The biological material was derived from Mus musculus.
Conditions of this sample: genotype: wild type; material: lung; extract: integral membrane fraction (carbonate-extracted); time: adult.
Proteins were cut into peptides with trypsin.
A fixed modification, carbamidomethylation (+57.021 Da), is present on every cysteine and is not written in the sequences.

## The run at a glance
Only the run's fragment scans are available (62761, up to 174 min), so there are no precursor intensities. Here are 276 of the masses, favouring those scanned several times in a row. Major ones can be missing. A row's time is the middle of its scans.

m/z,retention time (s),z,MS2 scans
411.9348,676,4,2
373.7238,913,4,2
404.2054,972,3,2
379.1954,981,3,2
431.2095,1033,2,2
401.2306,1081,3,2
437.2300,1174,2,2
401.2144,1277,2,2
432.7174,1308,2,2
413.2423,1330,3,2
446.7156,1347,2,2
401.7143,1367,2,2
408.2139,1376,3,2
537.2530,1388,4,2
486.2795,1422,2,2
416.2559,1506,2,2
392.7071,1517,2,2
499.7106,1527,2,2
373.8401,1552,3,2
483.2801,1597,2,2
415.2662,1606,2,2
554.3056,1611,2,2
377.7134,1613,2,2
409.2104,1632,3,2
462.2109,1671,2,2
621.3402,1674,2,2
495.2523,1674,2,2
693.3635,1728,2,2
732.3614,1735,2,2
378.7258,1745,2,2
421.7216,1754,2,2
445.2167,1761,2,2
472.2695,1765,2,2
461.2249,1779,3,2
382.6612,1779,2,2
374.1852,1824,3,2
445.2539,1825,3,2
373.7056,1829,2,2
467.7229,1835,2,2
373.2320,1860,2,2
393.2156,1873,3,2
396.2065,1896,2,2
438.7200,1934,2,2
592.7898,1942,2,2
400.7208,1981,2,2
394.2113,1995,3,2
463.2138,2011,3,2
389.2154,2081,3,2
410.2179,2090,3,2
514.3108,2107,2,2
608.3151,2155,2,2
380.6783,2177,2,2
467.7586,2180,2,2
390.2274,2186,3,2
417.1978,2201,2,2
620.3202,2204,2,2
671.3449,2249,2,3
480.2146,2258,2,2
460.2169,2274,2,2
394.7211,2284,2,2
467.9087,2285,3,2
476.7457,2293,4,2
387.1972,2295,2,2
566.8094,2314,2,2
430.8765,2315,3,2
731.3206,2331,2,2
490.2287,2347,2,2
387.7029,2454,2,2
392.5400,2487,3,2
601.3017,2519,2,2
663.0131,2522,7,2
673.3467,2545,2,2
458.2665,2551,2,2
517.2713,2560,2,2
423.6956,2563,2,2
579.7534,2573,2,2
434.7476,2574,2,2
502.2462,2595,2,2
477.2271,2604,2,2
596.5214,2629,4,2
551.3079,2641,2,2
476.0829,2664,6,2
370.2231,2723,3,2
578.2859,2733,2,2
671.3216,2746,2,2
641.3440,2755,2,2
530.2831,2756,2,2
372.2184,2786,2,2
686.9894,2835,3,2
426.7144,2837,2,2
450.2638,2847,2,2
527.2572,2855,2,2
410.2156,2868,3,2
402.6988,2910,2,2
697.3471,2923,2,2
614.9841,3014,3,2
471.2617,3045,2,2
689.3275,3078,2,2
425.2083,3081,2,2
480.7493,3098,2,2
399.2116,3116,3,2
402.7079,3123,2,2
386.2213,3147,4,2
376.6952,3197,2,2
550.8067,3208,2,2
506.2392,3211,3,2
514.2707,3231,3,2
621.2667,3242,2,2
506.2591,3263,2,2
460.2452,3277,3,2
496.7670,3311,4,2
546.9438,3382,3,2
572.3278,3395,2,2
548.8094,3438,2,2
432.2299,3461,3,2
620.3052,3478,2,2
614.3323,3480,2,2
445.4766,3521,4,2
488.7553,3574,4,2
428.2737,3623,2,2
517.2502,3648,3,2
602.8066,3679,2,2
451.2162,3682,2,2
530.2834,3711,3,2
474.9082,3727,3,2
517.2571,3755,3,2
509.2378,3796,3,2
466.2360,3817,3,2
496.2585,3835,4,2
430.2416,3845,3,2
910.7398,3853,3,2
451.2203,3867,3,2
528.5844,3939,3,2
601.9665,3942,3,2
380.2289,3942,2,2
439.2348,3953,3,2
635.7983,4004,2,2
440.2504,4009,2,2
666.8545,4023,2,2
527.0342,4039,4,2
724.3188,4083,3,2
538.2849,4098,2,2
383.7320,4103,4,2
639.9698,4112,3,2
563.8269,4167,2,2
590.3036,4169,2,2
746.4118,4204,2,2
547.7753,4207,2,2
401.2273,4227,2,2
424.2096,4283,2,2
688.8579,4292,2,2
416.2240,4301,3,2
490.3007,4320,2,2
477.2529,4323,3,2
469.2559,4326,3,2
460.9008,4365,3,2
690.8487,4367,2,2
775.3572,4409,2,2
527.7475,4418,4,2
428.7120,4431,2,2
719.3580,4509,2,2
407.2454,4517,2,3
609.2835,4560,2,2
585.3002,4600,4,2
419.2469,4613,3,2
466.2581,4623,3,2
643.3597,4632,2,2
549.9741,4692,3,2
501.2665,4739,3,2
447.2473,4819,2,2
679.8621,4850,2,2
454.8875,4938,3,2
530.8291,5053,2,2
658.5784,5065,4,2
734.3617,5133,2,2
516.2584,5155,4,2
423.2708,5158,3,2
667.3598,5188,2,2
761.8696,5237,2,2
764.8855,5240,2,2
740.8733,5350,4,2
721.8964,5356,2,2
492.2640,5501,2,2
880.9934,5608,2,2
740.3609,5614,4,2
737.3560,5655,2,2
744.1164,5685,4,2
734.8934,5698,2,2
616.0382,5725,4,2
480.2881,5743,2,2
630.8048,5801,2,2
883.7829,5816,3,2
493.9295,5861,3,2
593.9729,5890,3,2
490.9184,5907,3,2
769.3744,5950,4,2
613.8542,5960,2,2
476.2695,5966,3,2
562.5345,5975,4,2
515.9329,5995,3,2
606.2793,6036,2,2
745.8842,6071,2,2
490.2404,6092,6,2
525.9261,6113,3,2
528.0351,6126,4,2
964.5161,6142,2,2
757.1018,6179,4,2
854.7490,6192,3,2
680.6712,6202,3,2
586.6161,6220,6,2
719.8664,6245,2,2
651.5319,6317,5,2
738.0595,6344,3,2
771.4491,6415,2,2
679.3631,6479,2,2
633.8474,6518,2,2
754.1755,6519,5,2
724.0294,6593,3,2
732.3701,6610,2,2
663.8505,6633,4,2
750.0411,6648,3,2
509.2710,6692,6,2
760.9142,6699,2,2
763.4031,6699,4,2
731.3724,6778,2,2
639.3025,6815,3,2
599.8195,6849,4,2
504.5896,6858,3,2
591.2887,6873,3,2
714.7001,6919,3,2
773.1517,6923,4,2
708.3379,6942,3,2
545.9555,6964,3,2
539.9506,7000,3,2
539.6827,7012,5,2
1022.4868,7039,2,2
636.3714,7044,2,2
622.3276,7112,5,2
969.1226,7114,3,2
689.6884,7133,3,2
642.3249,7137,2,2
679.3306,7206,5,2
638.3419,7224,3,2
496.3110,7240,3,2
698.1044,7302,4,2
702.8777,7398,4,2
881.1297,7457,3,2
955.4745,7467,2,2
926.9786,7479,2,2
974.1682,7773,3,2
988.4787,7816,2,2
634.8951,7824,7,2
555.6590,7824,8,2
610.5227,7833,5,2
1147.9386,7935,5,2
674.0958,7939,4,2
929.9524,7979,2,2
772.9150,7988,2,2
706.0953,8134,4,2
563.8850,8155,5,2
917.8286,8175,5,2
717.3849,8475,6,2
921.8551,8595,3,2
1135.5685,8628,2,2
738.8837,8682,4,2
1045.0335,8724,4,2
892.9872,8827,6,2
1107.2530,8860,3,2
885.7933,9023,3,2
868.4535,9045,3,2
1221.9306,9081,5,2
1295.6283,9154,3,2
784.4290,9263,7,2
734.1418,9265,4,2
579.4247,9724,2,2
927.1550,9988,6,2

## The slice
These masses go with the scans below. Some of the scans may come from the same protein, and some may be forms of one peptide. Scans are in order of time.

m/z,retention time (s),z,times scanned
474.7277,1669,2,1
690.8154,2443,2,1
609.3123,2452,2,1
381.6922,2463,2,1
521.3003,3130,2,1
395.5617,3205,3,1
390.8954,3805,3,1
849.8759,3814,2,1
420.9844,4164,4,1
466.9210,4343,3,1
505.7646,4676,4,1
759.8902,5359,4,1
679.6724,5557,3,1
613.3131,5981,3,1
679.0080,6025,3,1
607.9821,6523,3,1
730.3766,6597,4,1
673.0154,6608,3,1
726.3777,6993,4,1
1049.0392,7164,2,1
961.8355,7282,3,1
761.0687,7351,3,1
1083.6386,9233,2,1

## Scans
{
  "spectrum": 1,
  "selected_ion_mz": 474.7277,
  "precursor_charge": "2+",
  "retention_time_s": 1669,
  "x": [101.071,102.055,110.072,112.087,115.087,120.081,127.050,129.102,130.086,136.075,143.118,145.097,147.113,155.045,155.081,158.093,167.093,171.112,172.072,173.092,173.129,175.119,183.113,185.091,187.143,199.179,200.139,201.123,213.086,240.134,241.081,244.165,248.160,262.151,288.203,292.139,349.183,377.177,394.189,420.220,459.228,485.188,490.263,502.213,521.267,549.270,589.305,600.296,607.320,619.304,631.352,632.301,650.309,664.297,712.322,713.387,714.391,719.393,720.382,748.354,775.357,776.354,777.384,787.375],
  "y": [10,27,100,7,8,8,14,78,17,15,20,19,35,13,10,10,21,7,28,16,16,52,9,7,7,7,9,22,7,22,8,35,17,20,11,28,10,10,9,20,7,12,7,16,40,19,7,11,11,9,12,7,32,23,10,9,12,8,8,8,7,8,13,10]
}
Call: GNLDM[Oxidation]SAPK
Confidence in the match: very strong, 99%
Peak identities: 129.102 (y1-H2O) | 130.086 (y1-NH3) | 147.113 (y1) | 155.045 (b2-NH3) | 172.072 (b2) | 244.165 (y2) | 549.270 (y5) | 600.296 (y6-CH4SO) | 664.297 (y6) | 713.387 (y7-CH4SO) | 777.384 (y7)

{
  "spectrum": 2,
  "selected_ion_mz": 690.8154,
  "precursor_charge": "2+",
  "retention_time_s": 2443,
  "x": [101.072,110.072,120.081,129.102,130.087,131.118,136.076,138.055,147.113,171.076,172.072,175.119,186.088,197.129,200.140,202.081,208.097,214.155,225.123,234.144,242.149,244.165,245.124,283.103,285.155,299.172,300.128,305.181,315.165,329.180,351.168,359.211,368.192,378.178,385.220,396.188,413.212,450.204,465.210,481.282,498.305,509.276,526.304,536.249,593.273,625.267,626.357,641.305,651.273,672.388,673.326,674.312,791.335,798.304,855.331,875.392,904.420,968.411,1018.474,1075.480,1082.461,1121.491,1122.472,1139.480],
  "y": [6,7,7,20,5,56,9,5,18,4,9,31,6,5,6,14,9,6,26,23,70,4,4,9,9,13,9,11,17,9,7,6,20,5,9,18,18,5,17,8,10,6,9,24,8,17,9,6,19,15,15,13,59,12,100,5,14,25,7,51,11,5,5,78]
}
Call: LQGNIGM[Oxidation]DACASK
Confidence in the match: very strong, 99%
Peak identities: 101.072 (immonium Q) | 129.102 (y1-H2O) | 130.087 (y1-NH3) | 147.113 (y1) | 172.072 (internal-GN) | 186.088 (internal-QG) | 214.155 (a2) | 225.123 (b2-NH3) | 234.144 (y2) | 242.149 (b2) | 285.155 (internal-GNI) | 299.172 (b3) | 300.128 (internal-QGN) | 305.181 (y3) | 385.220 (a4) | 396.188 (b4-NH3) | 413.212 (b4) | 465.210 (y4) | 498.305 (a5) | 509.276 (b5-NH3) | 526.304 (b5) | 536.249 (y5) | 625.267 (y12-H2O++) | 651.273 (y6) | 791.335 (y8-CH4SO) | 798.304 (y7) | 855.331 (y8) | 904.420 (y9-CH4SO) | 968.411 (y9) | 1075.480 (y11-CH4SO) | 1082.461 (y10) | 1139.480 (y11)

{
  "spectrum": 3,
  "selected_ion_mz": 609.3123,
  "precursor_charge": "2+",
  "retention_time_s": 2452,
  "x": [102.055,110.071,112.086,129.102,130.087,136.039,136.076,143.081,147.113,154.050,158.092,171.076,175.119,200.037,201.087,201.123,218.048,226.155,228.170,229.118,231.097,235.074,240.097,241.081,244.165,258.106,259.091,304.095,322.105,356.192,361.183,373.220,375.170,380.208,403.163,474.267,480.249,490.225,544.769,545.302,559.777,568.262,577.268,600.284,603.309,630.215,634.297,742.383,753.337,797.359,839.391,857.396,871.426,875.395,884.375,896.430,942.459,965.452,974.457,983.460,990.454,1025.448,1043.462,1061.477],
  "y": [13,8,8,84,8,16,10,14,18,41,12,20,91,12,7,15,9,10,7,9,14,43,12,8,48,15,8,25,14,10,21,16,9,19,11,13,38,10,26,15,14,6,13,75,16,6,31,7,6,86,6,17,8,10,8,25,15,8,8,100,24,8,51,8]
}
Call: VKADCDVSVPK
Confidence in the match: strong, 90%
Peak identities: 129.102 (y1-H2O) | 130.087 (y1-NH3) | 147.113 (y1) | 226.155 (y2-H2O) | 228.170 (b2) | 244.165 (y2) | 559.777 (y10++) | 875.395 (b8) | 974.457 (b9) | 990.454 (y9)
Probable second peptide in the scan: SM[Oxidation]SVYCTPTR, charge 2, m/z 609.27; its peaks: 175.119 (y1) | 235.074 (b2) | 322.105 (b3) | 373.220 (y3) | 474.267 (y4) | 634.297 (y5) | 797.359 (y6) | 896.430 (y7) | 983.460 (y8)

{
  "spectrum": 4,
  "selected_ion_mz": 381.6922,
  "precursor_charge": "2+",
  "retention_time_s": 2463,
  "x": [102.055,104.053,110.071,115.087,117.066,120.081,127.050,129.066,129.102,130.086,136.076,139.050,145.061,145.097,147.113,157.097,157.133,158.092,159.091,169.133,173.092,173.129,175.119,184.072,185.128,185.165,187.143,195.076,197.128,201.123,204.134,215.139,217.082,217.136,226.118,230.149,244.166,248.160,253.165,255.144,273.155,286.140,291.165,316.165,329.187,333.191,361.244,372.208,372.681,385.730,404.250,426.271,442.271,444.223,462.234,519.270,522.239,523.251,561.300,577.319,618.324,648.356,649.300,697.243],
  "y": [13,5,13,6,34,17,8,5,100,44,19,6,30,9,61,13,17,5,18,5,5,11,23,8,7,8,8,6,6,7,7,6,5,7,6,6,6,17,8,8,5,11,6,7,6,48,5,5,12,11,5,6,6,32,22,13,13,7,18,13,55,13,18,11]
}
Call: GSGVEWK
Confidence in the match: very strong, 98%
Peak identities: 102.055 (immonium E) | 117.066 (a2) | 127.050 (b2-H2O) | 129.102 (y1-H2O) | 130.086 (y1-NH3) | 145.061 (b2) | 147.113 (y1) | 157.097 (internal-GV) | 159.091 (immonium W) | 184.072 (b3-H2O) | 286.140 (internal-GVE) | 316.165 (y2-NH3) | 333.191 (y2) | 444.223 (y3-H2O) | 462.234 (y3) | 561.300 (y4) | 618.324 (y5)

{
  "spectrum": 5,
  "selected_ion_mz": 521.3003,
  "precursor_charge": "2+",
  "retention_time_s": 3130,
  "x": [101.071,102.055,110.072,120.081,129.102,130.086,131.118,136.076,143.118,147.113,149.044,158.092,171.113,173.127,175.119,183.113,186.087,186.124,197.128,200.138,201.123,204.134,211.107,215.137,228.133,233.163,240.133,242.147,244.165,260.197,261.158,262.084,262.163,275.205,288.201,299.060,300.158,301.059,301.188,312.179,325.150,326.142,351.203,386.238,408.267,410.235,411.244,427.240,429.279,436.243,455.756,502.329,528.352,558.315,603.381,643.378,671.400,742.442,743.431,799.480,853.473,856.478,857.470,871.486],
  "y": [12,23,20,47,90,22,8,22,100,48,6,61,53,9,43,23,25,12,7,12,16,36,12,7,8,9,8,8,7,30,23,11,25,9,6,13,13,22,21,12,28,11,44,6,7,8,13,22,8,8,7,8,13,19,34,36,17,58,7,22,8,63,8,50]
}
Call: GLEVDVKGPK
Confidence in the match: very strong, 99%
Peak identities: 102.055 (immonium E) | 129.102 (y1-H2O) | 130.086 (y1-NH3) | 143.118 (a2) | 147.113 (y1) | 171.113 (b2) | 244.165 (y2) | 300.158 (b3) | 301.188 (y3) | 427.240 (y8-H2O++) | 429.279 (y4) | 436.243 (y8++) | 528.352 (y5) | 643.378 (y6) | 742.442 (y7) | 853.473 (y8-H2O) | 871.486 (y8)

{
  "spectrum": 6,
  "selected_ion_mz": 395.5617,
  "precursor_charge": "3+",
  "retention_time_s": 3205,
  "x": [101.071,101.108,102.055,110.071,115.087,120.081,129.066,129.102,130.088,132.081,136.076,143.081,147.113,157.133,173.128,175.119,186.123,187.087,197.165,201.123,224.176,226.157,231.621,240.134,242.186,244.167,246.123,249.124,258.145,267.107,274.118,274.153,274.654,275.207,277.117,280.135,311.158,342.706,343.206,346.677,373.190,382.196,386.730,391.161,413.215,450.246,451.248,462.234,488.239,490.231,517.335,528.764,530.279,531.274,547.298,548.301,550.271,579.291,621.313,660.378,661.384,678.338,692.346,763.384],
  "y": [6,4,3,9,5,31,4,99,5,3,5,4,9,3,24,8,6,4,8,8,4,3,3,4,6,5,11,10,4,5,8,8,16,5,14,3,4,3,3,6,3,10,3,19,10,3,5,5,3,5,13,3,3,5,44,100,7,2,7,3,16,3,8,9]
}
Call: no peptide assigned
Some peaks fit a peptide that may have been co-isolated: FENVQSLAAAHHEK, charge 4, m/z 395.95; its peaks: 147.113 (y1) | 277.117 (b2) | 391.161 (b3) | 413.215 (y3) | 490.231 (b4) | 550.271 (y4) | 621.313 (y5) | 692.346 (y6) | 763.384 (y7)

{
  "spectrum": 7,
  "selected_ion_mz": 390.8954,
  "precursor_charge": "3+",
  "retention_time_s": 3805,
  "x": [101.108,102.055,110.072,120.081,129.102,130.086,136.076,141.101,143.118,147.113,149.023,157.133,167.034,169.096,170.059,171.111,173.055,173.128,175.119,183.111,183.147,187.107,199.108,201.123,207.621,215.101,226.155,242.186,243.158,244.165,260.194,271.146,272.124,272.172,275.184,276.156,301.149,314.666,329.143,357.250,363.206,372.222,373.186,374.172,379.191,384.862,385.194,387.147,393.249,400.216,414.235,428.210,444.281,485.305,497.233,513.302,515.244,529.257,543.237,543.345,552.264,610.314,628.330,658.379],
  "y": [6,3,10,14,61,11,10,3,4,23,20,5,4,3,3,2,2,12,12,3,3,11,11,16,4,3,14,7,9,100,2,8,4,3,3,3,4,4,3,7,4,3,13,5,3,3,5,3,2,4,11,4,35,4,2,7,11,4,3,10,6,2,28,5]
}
Call: LKGDVDVSLPK
Confidence in the match: very strong, 99%
Peak identities: 101.108 (immonium K) | 129.102 (y1-H2O) | 130.086 (y1-NH3) | 141.101 (b3-H2O++) | 147.113 (y1) | 169.096 (internal-VS-H2O) | 173.055 (internal-GD) | 173.128 (internal-SL-CO) | 183.111 (internal-SL-H2O) | 187.107 (internal-VS) | 199.108 (b4-NH3++) | 201.123 (internal-SL) | 207.621 (b4++) | 215.101 (internal-DV) | 226.155 (y2-H2O) | 242.186 (b2) | 244.165 (y2) | 272.124 (internal-GDV) | 301.149 (internal-KGD) | 314.666 (b6++) | 357.250 (y3) | 400.216 (internal-KGDV) | 414.235 (b4) | 444.281 (y4) | 485.305 (a5) | 513.302 (b5) | 543.345 (y5) | 610.314 (b6-H2O) | 628.330 (b6) | 658.379 (y6)

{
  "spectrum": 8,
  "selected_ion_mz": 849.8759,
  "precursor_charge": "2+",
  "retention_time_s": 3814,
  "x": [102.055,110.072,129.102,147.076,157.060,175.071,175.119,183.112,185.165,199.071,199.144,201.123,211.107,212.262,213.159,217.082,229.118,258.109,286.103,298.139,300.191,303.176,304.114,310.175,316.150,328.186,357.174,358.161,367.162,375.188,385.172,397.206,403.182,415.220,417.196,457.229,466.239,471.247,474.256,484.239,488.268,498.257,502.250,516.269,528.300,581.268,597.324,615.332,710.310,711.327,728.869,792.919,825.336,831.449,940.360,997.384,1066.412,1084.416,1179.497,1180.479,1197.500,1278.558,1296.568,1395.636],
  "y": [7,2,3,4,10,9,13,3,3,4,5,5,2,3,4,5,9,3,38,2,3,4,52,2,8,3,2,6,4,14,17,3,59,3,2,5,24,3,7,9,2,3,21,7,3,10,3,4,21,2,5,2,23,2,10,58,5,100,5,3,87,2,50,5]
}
Call: SSEVVLSGDDEDYQR
Confidence in the match: very strong, 99%
Peak identities: 102.055 (immonium E) | 147.076 (a2) | 157.060 (b2-H2O) | 175.071 (b2) | 175.119 (y1) | 183.112 (internal-LS-H2O) | 185.165 (internal-VL-CO) | 199.071 (internal-SE-H2O) | 199.144 (internal-VV) | 201.123 (internal-LS) | 211.107 (internal-EV-H2O) | 213.159 (internal-VL) | 217.082 (internal-SE) | 229.118 (internal-EV) | 286.103 (b3-H2O) | 298.139 (internal-SEV-H2O) | 300.191 (internal-VLS) | 303.176 (y2) | 304.114 (b3) | 310.175 (internal-EVV-H2O) | 316.150 (internal-SEV) | 328.186 (internal-EVV) | 375.188 (a4) | 385.172 (b4-H2O) | 403.182 (b4) | 415.220 (internal-SEVV) | 466.239 (y3) | 474.256 (a5) | 484.239 (b5-H2O) | 502.250 (b5) | 581.268 (y4) | 597.324 (b6-H2O) | 615.332 (b6) | 710.310 (y5) | 825.336 (y6) | 940.360 (y7) | 997.384 (y8) | 1066.412 (y9-H2O) | 1084.416 (y9) | 1179.497 (y10-H2O) | 1180.479 (y10-NH3) | 1197.500 (y10) | 1278.558 (y11-H2O) | 1296.568 (y11) | 1395.636 (y12)

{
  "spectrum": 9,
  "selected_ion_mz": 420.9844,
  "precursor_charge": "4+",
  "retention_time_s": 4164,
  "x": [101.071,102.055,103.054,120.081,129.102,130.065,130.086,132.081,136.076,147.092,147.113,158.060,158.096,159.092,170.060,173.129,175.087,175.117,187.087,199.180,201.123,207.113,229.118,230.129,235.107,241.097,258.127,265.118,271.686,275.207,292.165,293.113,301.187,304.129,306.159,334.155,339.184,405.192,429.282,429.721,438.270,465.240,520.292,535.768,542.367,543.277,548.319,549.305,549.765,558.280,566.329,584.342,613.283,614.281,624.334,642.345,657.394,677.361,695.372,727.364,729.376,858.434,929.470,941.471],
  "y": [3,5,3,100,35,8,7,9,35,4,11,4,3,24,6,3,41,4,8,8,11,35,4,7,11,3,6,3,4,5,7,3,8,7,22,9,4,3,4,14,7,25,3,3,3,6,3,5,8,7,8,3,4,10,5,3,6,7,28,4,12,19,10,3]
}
Call: VEGDLKGPDIDIKGPK
Confidence in the match: weak, 50%
Could also be: VEGDIKGPEVDIKGPK (very weak, 35%)
More than one peptide fits the precursor and some of the fragments.
Peak identities under the best match: 102.055 (immonium E) | 129.102 (y1-H2O) | 130.086 (y1-NH3) | 147.113 (y1) | 201.123 (a2) | 229.118 (b2) | 271.686 (y5++) | 301.187 (y3) | 429.282 (y4) | 520.292 (y10++) | 542.367 (y5) | 584.342 (y11++) | 624.334 (b6-H2O) | 642.345 (b6) | 657.394 (y6)

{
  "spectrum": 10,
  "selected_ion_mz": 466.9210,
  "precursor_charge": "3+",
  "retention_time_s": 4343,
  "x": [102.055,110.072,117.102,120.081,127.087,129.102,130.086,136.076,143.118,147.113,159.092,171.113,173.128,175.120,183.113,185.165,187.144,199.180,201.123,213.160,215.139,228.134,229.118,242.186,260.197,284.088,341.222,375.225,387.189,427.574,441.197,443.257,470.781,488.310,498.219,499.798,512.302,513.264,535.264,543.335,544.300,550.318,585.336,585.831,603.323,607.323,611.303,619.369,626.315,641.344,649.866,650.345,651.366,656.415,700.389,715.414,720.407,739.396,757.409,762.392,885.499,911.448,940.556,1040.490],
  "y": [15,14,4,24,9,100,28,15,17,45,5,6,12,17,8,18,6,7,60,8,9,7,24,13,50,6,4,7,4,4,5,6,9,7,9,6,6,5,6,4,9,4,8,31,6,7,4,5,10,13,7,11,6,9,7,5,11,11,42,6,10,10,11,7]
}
Call: VEGDLKGPDIDIK
Confidence in the match: strong, 95%
Peak identities: 102.055 (immonium E) | 129.102 (y1-H2O) | 130.086 (y1-NH3) | 147.113 (y1) | 201.123 (a2) | 229.118 (b2) | 242.186 (y2-H2O) | 260.197 (y2) | 375.225 (y3) | 441.197 (internal-PDID) | 443.257 (y8++) | 488.310 (y4) | 499.798 (y9++) | 641.344 (y12-H2O++) | 650.345 (y12++) | 700.389 (y6) | 739.396 (y7-H2O) | 757.409 (y7) | 885.499 (y8) | 911.448 (b9)

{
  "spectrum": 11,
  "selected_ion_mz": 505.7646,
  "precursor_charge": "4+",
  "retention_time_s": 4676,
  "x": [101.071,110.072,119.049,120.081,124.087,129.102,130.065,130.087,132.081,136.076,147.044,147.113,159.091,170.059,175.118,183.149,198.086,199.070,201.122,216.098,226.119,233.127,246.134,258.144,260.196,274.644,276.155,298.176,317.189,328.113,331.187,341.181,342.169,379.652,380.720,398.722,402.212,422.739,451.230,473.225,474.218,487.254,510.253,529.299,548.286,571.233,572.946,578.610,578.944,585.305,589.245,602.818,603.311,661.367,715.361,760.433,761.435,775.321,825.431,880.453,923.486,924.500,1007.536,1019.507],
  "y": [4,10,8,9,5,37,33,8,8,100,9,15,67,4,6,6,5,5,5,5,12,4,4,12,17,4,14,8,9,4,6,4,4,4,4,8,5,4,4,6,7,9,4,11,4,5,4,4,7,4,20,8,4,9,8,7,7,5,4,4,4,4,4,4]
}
Call: GSKVDIDTPQVDVHGPDLK
Confidence in the match: strong, 90%
Peak identities: 101.071 (immonium Q) | 110.072 (immonium H) | 129.102 (y1-H2O) | 130.087 (y1-NH3) | 147.113 (y1) | 260.196 (y2) | 402.212 (y11+++) | 487.254 (b5) | 529.299 (y5) | 602.818 (y11++) | 715.361 (b7) | 880.453 (y8)

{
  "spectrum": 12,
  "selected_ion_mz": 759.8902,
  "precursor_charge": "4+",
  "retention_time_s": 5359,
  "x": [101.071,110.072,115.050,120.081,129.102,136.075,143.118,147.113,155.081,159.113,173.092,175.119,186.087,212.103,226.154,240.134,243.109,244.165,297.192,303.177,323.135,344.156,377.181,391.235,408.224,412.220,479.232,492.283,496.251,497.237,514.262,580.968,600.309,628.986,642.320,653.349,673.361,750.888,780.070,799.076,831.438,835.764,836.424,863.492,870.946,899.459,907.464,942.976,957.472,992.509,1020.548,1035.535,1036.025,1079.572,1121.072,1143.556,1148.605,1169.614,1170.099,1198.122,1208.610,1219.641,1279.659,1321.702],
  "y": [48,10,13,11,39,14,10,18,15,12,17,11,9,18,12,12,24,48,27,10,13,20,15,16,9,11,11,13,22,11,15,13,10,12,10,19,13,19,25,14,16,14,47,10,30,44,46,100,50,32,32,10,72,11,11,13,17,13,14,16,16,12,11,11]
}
Call: GGQTGLQGPGLSVSGPQGHLESESGKVTFPK
Confidence in the match: very strong, 99%
Peak identities: 101.071 (immonium Q) | 110.072 (immonium H) | 115.050 (b2) | 120.081 (immonium F) | 129.102 (y1-H2O) | 147.113 (y1) | 155.081 (internal-GP) | 186.087 (internal-GQ) | 212.103 (internal-GPG) | 226.154 (y2-H2O) | 243.109 (b3) | 244.165 (y2) | 344.156 (b4) | 391.235 (y3) | 492.283 (y4) | 496.251 (b6-H2O) | 497.237 (b6-NH3) | 514.262 (b6) | 580.968 (y16+++) | 628.986 (y18+++) | 642.320 (b7) | 780.070 (y23+++) | 799.076 (y24+++) | 863.492 (y8) | 870.946 (y16++) | 899.459 (y17++) | 942.976 (y18++) | 992.509 (y19++) | 1036.025 (y20++) | 1079.572 (y10) | 1121.072 (y22++) | 1169.614 (y23++) | 1198.122 (y24++) | 1208.610 (y11) | 1321.702 (y12)

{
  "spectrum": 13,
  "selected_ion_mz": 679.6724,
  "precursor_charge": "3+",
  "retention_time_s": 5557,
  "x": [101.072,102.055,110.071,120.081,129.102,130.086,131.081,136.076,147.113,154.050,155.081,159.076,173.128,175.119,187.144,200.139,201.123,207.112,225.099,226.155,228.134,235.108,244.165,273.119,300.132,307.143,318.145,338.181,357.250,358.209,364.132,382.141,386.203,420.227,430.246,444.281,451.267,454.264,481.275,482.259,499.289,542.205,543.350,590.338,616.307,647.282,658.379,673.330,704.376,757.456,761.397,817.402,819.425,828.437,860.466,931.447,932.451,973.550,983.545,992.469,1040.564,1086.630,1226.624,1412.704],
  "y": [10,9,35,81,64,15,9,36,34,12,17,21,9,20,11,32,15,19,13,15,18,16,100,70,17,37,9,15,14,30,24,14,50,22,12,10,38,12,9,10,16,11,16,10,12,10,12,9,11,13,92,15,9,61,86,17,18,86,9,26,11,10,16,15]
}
Call: FSM[Oxidation]PGFKGEGPEVDVSLPK
Confidence in the match: very strong, 99%
Peak identities: 102.055 (immonium E) | 120.081 (immonium F) | 129.102 (y1-H2O) | 130.086 (y1-NH3) | 147.113 (y1) | 207.112 (a2) | 226.155 (y2-H2O) | 235.108 (b2) | 244.165 (y2) | 318.145 (b3-CH4SO) | 357.250 (y3) | 364.132 (b3-H2O) | 382.141 (b3) | 430.246 (internal-PGFK) | 444.281 (y4) | 543.350 (y5) | 616.307 (internal-PGFKGE) | 658.379 (y6) | 819.425 (y16-H2O++) | 828.437 (y16++) | 983.545 (y9) | 1040.564 (y10) | 1226.624 (y12)
Probable second peptide in the scan: SANILVGNGLICK, charge 2, m/z 679.88; its peaks: 159.076 (b2) | 273.119 (b3) | 307.143 (y2) | 386.203 (b4) | 420.227 (y3) | 499.289 (b5) | 704.376 (y6) | 761.397 (y7) | 860.466 (y8) | 973.550 (y9) | 1086.630 (y10)

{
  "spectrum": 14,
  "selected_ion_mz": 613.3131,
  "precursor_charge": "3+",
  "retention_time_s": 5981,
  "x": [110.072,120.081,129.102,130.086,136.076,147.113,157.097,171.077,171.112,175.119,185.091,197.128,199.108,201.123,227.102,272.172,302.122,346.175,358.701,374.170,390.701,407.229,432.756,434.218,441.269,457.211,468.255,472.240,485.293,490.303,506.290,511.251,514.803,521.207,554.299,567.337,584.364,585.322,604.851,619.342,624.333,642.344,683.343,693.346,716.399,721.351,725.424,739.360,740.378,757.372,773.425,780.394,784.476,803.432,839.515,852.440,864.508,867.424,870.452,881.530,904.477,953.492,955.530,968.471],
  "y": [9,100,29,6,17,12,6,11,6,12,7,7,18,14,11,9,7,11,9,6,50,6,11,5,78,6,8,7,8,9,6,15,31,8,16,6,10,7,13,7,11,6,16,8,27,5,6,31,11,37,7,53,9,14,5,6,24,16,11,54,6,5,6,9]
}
Call: EGVKDIDITSPEFM[Oxidation]IK
Confidence in the match: very strong, 99%
Peak identities: 120.081 (immonium F) | 129.102 (y1-H2O) | 130.086 (y1-NH3) | 147.113 (y1) | 157.097 (internal-GV) | 185.091 (internal-SP) | 199.108 (b4-NH3++) | 227.102 (internal-PE) | 358.701 (y6-CH4SO++) | 374.170 (internal-PEF) | 390.701 (y6++) | 407.229 (y3) | 434.218 (y7++) | 472.240 (internal-KDID) | 490.303 (y4-CH4SO) | 511.251 (b5-H2O) | 521.207 (internal-PEFM[Oxidation]) | 554.299 (y4) | 619.342 (y5-CH4SO) | 624.333 (b6-H2O) | 642.344 (b6) | 683.343 (y5) | 716.399 (y6-CH4SO) | 739.360 (b7-H2O) | 757.372 (b7) | 780.394 (y6) | 803.432 (y7-CH4SO) | 852.440 (b8-H2O) | 867.424 (y7) | 870.452 (b8) | 904.477 (y8-CH4SO) | 953.492 (b9-H2O) | 968.471 (y8)

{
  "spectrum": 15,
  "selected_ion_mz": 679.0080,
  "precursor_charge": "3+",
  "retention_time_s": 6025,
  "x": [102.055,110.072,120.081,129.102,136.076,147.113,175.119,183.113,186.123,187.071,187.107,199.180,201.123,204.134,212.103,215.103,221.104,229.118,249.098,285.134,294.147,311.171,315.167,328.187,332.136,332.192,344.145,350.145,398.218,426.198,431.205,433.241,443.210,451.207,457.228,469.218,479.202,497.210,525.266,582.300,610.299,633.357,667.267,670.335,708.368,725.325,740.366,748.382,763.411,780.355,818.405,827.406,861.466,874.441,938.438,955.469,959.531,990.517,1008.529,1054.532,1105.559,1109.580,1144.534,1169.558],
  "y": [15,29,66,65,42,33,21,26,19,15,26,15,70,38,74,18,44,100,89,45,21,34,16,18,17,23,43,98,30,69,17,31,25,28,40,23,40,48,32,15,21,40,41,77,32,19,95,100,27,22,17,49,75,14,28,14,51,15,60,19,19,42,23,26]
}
Call: LDIDVPNVDVQGPELHM[Oxidation]K
Confidence in the match: very strong, 99%
Peak identities: 102.055 (immonium E) | 110.072 (immonium H) | 129.102 (y1-H2O) | 147.113 (y1) | 201.123 (a2) | 229.118 (b2) | 294.147 (y2) | 311.171 (internal-VPN) | 328.187 (internal-IDV) | 344.145 (internal-DID) | 426.198 (internal-DVPN) | 431.205 (y3) | 443.210 (internal-DIDV) | 457.228 (b4) | 525.266 (internal-PNVDV) | 708.368 (y13-CH4SO++) | 740.366 (y13++) | 763.411 (y7-CH4SO) | 827.406 (y7) | 938.438 (y8-NH3) | 955.469 (y8) | 1054.532 (y9) | 1105.559 (y10-CH4SO) | 1169.558 (y10)

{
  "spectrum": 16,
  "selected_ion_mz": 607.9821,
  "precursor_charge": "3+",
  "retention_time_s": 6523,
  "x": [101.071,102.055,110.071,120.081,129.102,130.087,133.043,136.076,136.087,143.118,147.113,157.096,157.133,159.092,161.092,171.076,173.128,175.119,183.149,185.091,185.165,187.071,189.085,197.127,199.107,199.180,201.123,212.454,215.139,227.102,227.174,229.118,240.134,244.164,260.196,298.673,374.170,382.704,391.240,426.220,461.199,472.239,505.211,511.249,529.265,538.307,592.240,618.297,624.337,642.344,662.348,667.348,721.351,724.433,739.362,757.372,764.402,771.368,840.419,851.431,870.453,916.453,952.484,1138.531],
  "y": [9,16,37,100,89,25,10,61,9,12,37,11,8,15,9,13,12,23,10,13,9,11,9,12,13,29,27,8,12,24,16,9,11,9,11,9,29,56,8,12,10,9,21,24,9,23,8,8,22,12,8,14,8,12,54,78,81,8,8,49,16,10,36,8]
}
Relative to scan 14, the neutral mass is about 15.99 Da lighter. The peaks in common include that scan's b6, b7, b8 and y1. Moved by the same mass, divided by the ion's charge: scan 14's y3 to 391.240, y4 to 538.307, y5 to 667.348, y6 to 764.402, y6++ to 382.704.
Call: EGVKDIDITSPEFMIK
Confidence in the match: very strong, 99%
Peak identities: 102.055 (a1) | 120.081 (immonium F) | 129.102 (y1-H2O) | 130.087 (y1-NH3) | 147.113 (y1) | 157.096 (internal-GV) | 161.092 (internal-TS-CO) | 171.076 (internal-TS-H2O) | 185.091 (internal-SP) | 187.071 (b2) | 189.085 (internal-TS) | 197.127 (internal-IT-H2O) | 199.107 (b4-NH3++) | 201.123 (internal-DI-CO) | 215.139 (internal-IT) | 227.102 (internal-PE) | 229.118 (internal-DI) | 260.196 (y2) | 374.170 (internal-PEF) | 382.704 (y6++) | 391.240 (y3) | 426.220 (y7++) | 461.199 (internal-SPEF) | 472.239 (internal-KDID) | 505.211 (internal-PEFM) | 511.249 (b5-H2O) | 529.265 (b5) | 538.307 (y4) | 618.297 (internal-PEFMI) | 624.337 (b6-H2O) | 642.344 (b6) | 667.348 (y5) | 739.362 (b7-H2O) | 757.372 (b7) | 764.402 (y6) | 851.431 (y7) | 870.453 (b8) | 952.484 (y8)

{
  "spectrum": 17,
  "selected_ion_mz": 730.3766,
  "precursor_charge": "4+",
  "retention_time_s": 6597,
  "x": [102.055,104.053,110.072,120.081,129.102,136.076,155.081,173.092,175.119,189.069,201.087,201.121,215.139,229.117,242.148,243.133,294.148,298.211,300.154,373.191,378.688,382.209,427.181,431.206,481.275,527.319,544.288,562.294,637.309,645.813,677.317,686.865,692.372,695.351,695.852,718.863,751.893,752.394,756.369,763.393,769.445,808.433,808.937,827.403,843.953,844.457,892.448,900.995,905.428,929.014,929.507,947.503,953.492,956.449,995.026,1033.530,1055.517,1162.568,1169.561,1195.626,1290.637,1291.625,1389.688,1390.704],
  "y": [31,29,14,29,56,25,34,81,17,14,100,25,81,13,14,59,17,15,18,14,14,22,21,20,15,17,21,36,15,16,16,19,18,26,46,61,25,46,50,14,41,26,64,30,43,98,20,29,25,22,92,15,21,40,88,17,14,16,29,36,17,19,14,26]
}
Call: LEGEIKVPDVDISSPGINVEAPDIHM[Oxidation]K
Confidence in the match: very strong, 99%
Peak identities: 102.055 (immonium E) | 104.053 (immonium M) | 110.072 (immonium H) | 129.102 (y1-H2O) | 215.139 (a2) | 243.133 (b2) | 294.148 (y2) | 300.154 (b3) | 378.688 (y6++) | 382.209 (internal-PGIN) | 427.181 (internal-PDVD) | 431.206 (y3) | 481.275 (internal-PGINV) | 544.288 (y4) | 686.865 (y13-CH4SO++) | 692.372 (y6-CH4SO) | 718.863 (y13++) | 756.369 (y6) | 769.445 (b7) | 827.403 (y7) | 892.448 (y8-CH4SO) | 956.449 (y8) | 1055.517 (y9) | 1169.561 (y10) | 1195.626 (b11)

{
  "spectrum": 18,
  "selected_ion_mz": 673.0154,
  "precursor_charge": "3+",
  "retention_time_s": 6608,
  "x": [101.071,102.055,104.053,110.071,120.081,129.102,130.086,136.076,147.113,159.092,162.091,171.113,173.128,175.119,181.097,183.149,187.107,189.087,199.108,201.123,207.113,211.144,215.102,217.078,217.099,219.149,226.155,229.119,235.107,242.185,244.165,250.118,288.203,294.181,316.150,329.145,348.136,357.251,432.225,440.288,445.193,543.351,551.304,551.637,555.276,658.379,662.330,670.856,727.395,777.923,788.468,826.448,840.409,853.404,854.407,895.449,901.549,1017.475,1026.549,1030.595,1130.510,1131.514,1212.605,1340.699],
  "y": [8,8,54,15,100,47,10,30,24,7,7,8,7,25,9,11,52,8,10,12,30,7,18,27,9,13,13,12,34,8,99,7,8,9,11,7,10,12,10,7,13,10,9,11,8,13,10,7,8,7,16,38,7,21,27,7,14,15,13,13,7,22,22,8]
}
Call: FSMPTLKGEGPDVDVSLPK
Confidence in the match: very strong, 99%
Peak identities: 102.055 (immonium E) | 104.053 (immonium M) | 120.081 (immonium F) | 129.102 (y1-H2O) | 130.086 (y1-NH3) | 147.113 (y1) | 171.113 (internal-PT-CO) | 173.128 (internal-SL-CO) | 181.097 (internal-PT-H2O) | 183.149 (internal-LP-CO) | 187.107 (internal-VS) | 199.108 (internal-PT) | 201.123 (internal-SL) | 207.113 (a2) | 211.144 (internal-LP) | 215.102 (internal-DV) | 217.099 (b2-H2O) | 226.155 (y2-H2O) | 235.107 (b2) | 242.185 (internal-LK) | 244.165 (y2) | 348.136 (b3-H2O) | 357.251 (y3) | 440.288 (internal-PTLK) | 445.193 (b4-H2O) | 543.351 (y5) | 551.304 (y16+++) | 551.637 (y16+++ isotope) | 658.379 (y6) | 670.856 (y13++) | 727.395 (y14++) | 777.923 (y15++) | 826.448 (y16++) | 1026.549 (y10) | 1212.605 (y12) | 1340.699 (y13)

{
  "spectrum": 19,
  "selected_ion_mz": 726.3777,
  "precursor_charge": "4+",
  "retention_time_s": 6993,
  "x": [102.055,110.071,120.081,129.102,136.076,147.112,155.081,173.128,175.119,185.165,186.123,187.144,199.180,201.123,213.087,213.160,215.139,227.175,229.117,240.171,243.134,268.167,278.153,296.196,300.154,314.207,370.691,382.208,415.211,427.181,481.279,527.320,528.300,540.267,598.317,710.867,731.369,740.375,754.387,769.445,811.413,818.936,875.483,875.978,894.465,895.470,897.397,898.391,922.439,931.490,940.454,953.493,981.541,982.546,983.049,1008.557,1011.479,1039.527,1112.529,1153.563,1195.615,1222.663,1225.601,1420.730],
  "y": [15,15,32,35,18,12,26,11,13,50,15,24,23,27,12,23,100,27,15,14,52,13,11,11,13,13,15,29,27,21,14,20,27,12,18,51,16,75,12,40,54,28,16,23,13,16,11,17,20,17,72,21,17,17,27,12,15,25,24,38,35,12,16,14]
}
Compared with scan 17, this peptide measures about 16.00 Da lighter. Recurring here: scan 17's b2, b3, b7 and b11. Moved by the same mass, divided by the ion's charge: that scan's y2 to 278.153, y3 to 415.211, y4 to 528.300, y6 to 740.375, y6++ to 370.691.
Call: LEGEIKVPDVDISSPGINVEAPDIHMK
Confidence in the match: very strong, 99%
Peak identities: 102.055 (immonium E) | 110.071 (immonium H) | 129.102 (y1-H2O) | 147.112 (y1) | 155.081 (internal-PG) | 173.128 (internal-IS-CO) | 201.123 (internal-IS) | 213.087 (internal-PD) | 215.139 (a2) | 229.117 (internal-DI) | 243.134 (b2) | 268.167 (internal-PGI) | 278.153 (y2) | 300.154 (b3) | 370.691 (y6++) | 382.208 (internal-PGIN) | 415.211 (y3) | 427.181 (internal-PDVD) | 481.279 (internal-PGINV) | 528.300 (y4) | 540.267 (internal-PDVDI) | 598.317 (b11++) | 710.867 (y13++) | 740.375 (y6) | 754.387 (y14++) | 769.445 (b7) | 811.413 (y7) | 818.936 (b16++) | 875.483 (b17++) | 875.978 (b17++ isotope) | 922.439 (y8-H2O) | 940.454 (y8) | 981.541 (b9) | 982.546 (b9 isotope) | 1039.527 (y9) | 1153.563 (y10) | 1195.615 (b11) | 1420.730 (y13)

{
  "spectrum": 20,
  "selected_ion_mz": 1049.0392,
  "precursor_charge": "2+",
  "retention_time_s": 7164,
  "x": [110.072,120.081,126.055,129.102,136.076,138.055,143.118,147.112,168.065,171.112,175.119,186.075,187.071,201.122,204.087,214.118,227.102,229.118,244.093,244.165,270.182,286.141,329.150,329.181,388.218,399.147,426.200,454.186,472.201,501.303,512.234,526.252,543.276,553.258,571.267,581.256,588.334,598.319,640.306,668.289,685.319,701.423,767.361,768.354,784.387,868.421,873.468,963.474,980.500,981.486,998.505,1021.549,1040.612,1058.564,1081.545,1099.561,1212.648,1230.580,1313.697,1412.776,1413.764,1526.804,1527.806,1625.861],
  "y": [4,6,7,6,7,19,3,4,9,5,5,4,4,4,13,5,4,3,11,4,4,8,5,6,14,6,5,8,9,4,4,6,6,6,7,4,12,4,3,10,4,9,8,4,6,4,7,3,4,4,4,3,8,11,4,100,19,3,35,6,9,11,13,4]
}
Call: GEGLDVNVTLPEGDISISGPK
Confidence in the match: very strong, 99%
Peak identities: 129.102 (y1-H2O) | 143.118 (internal-GL-CO) | 147.112 (y1) | 171.112 (internal-GL) | 187.071 (b2) | 201.122 (internal-VT) | 214.118 (internal-VN) | 227.102 (internal-PE) | 229.118 (internal-LD) | 244.093 (b3) | 244.165 (y2) | 286.141 (internal-GLD) | 388.218 (y4) | 399.147 (internal-PEGD) | 454.186 (b5-H2O) | 472.201 (b5) | 501.303 (y5) | 512.234 (internal-PEGDI) | 543.276 (a6) | 553.258 (b6-H2O) | 571.267 (b6) | 588.334 (y6) | 598.319 (y12-NH3++) | 668.289 (b7-NH3) | 685.319 (b7) | 701.423 (y7) | 767.361 (b8-NH3) | 784.387 (b8) | 873.468 (y9) | 980.500 (b10-H2O) | 981.486 (b10-NH3) | 998.505 (b10) | 1081.545 (y11-H2O) | 1099.561 (y11) | 1212.648 (y12) | 1313.697 (y13) | 1412.776 (y14) | 1526.804 (y15) | 1527.806 (y15 isotope) | 1625.861 (y16)

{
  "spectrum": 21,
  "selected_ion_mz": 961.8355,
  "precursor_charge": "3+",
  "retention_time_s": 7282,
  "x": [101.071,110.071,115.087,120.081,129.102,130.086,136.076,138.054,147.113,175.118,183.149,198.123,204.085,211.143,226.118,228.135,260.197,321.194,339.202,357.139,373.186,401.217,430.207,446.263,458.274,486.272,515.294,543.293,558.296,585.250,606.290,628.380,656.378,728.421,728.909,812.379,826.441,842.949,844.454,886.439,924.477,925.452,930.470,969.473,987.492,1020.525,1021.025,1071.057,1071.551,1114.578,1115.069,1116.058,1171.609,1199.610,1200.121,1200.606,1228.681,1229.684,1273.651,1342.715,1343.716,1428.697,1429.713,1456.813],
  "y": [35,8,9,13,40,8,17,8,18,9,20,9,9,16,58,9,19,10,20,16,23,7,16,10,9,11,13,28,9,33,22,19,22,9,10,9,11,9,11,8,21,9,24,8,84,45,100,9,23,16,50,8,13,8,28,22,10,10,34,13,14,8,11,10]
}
Call: LPQFGISTPGSDLDINIKGPQVCGELK
Confidence in the match: very strong, 99%
Peak identities: 101.071 (immonium Q) | 120.081 (immonium F) | 129.102 (y1-H2O) | 130.086 (y1-NH3) | 147.113 (y1) | 183.149 (a2) | 198.123 (internal-PQ-CO) | 211.143 (b2) | 226.118 (internal-PQ) | 228.135 (internal-IN) | 260.197 (y2) | 321.194 (b3-H2O) | 339.202 (b3) | 357.139 (internal-PGSD) | 373.186 (internal-PQF) | 430.207 (internal-PQFG) | 446.263 (y4) | 458.274 (a4) | 486.272 (b4) | 515.294 (a5) | 543.293 (b5) | 558.296 (y10++) | 585.250 (internal-PGSDLD) | 606.290 (y5) | 628.380 (a6) | 656.378 (b6) | 826.441 (b8-H2O) | 844.454 (b8) | 924.477 (b9-NH3) | 930.470 (y8) | 969.473 (y9-H2O) | 987.492 (y9) | 1020.525 (y19++) | 1021.025 (y19++ isotope) | 1071.057 (y20++) | 1071.551 (y20++ isotope) | 1114.578 (y21++) | 1199.610 (y23++) | 1200.606 (b12) | 1228.681 (y11) | 1229.684 (y11 isotope) | 1342.715 (y12) | 1343.716 (y12 isotope) | 1428.697 (b14) | 1429.713 (b14 isotope)

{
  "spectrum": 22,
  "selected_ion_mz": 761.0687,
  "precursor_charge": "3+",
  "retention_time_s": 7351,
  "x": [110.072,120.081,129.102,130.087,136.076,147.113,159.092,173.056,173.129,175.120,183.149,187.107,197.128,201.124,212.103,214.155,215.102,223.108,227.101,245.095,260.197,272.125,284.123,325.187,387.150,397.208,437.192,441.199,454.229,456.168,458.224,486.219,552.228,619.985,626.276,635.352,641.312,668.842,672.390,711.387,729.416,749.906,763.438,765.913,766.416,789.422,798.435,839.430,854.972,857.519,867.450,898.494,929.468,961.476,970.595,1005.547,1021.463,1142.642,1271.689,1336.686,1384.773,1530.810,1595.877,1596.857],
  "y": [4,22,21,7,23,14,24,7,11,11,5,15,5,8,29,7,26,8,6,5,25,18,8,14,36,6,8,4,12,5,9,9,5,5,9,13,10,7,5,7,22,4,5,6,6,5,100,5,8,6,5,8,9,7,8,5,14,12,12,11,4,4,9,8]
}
Call: GDVDVSIPNIEGDLKGPSLDIK
Confidence in the match: very strong, 99%
Peak identities: 129.102 (y1-H2O) | 130.087 (y1-NH3) | 147.113 (y1) | 173.056 (b2) | 173.129 (internal-SI-CO) | 187.107 (internal-VS) | 201.124 (internal-SI) | 212.103 (internal-PN) | 215.102 (internal-DV) | 260.197 (y2) | 272.125 (b3) | 325.187 (internal-IPN) | 387.150 (b4) | 454.229 (internal-PNIE) | 458.224 (a5) | 486.219 (b5) | 626.276 (internal-PNIEGD) | 672.390 (y6) | 729.416 (y7) | 749.906 (y14++) | 789.422 (y15-H2O++) | 798.435 (y15++) | 854.972 (y16++) | 857.519 (y8) | 898.494 (y17++) | 970.595 (y9) | 1005.547 (y19++) | 1142.642 (y11) | 1271.689 (y12) | 1384.773 (y13) | 1595.877 (y15)

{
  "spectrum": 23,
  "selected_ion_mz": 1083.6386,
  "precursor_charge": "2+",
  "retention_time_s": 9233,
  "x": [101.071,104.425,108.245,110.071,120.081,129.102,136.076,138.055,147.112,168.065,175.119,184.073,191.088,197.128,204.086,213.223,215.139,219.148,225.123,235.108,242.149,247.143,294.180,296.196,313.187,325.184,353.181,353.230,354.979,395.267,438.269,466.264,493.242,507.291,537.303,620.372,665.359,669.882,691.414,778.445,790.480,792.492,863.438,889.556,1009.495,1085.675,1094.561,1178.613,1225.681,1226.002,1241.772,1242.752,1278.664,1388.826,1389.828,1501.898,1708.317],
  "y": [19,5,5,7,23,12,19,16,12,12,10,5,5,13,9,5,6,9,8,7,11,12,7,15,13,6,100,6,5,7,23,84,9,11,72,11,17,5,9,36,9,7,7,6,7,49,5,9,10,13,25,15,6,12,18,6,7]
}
Call: [Gln->pyro-Glu]-QIQIAQLFGVPVVVALNVFK
Confidence in the match: very strong, 99%
Peak identities: 101.071 (immonium Q) | 120.081 (immonium F) | 129.102 (y1-H2O) | 147.112 (y1) | 197.128 (a2) | 219.148 (internal-VF-CO) | 225.123 (b2) | 242.149 (internal-IQ) | 247.143 (internal-VF) | 294.180 (y2) | 296.196 (internal-VPV) | 313.187 (internal-QIA) | 325.184 (a3) | 353.181 (b3) | 395.267 (internal-VPVV) | 438.269 (a4) | 466.264 (b4) | 507.291 (y4) | 537.303 (b5) | 620.372 (y5) | 665.359 (b6) | 691.414 (y6) | 778.445 (b7) | 790.480 (y7) | 889.556 (y8) | 1085.675 (y10) | 1241.772 (y12) | 1388.826 (y13) | 1389.828 (y13 isotope) | 1501.898 (y14)

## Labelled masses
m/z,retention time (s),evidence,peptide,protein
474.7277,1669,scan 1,GNLDM[Oxidation]SAPK,Ahnak
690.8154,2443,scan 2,LQGNIGM[Oxidation]DACASK,Ahnak
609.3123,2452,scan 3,VKADCDVSVPK,Ahnak
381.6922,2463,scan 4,GSGVEWK,Ahnak
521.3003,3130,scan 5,GLEVDVKGPK,Ahnak
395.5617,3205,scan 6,unknown,-
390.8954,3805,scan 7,LKGDVDVSLPK,Ahnak
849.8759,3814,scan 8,SSEVVLSGDDEDYQR,Ahnak
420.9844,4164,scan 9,VEGDLKGPDIDIKGPK (uncertain),"Ahnak, if the peptide is right"
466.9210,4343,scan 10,VEGDLKGPDIDIK,Ahnak
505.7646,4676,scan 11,GSKVDIDTPQVDVHGPDLK,Ahnak
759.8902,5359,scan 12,GGQTGLQGPGLSVSGPQGHLESESGKVTFPK,Ahnak
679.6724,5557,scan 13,FSM[Oxidation]PGFKGEGPEVDVSLPK,Ahnak
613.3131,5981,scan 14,EGVKDIDITSPEFM[Oxidation]IK,Ahnak
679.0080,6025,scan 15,LDIDVPNVDVQGPELHM[Oxidation]K,Ahnak
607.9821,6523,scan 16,EGVKDIDITSPEFMIK,Ahnak
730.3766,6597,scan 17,LEGEIKVPDVDISSPGINVEAPDIHM[Oxidation]K,Ahnak
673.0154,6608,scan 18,FSMPTLKGEGPDVDVSLPK,Ahnak
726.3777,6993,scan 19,LEGEIKVPDVDISSPGINVEAPDIHMK,Ahnak
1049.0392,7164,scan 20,GEGLDVNVTLPEGDISISGPK,Ahnak
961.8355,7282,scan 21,LPQFGISTPGSDLDINIKGPQVCGELK,Ahnak
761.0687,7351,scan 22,GDVDVSIPNIEGDLKGPSLDIK,Ahnak
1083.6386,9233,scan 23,[Gln->pyro-Glu]-QIQIAQLFGVPVVVALNVFK,Mthfd1l

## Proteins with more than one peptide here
- Scans 1, 2, 3, 4, 5, 7, 8, 10, 11, 12, 13, 14, 15, 16, 17, 18, 19, 20, 21 and 22: 18 peptides of AHNAK nucleoprotein (Ahnak, E9Q616). These scans cover residues 110-124, 169-184, 397-409, 606-615, 644-664, 729-747, 858-875, 1082-1090, 1133-1151, 1343-1355, 1586-1596, 2963-2984, 3338-3356, 4049-4059, 4893-4919, 5188-5214, 5365-5371 and 5403-5433 of its 5656 residues. Scan 9 may belong here too.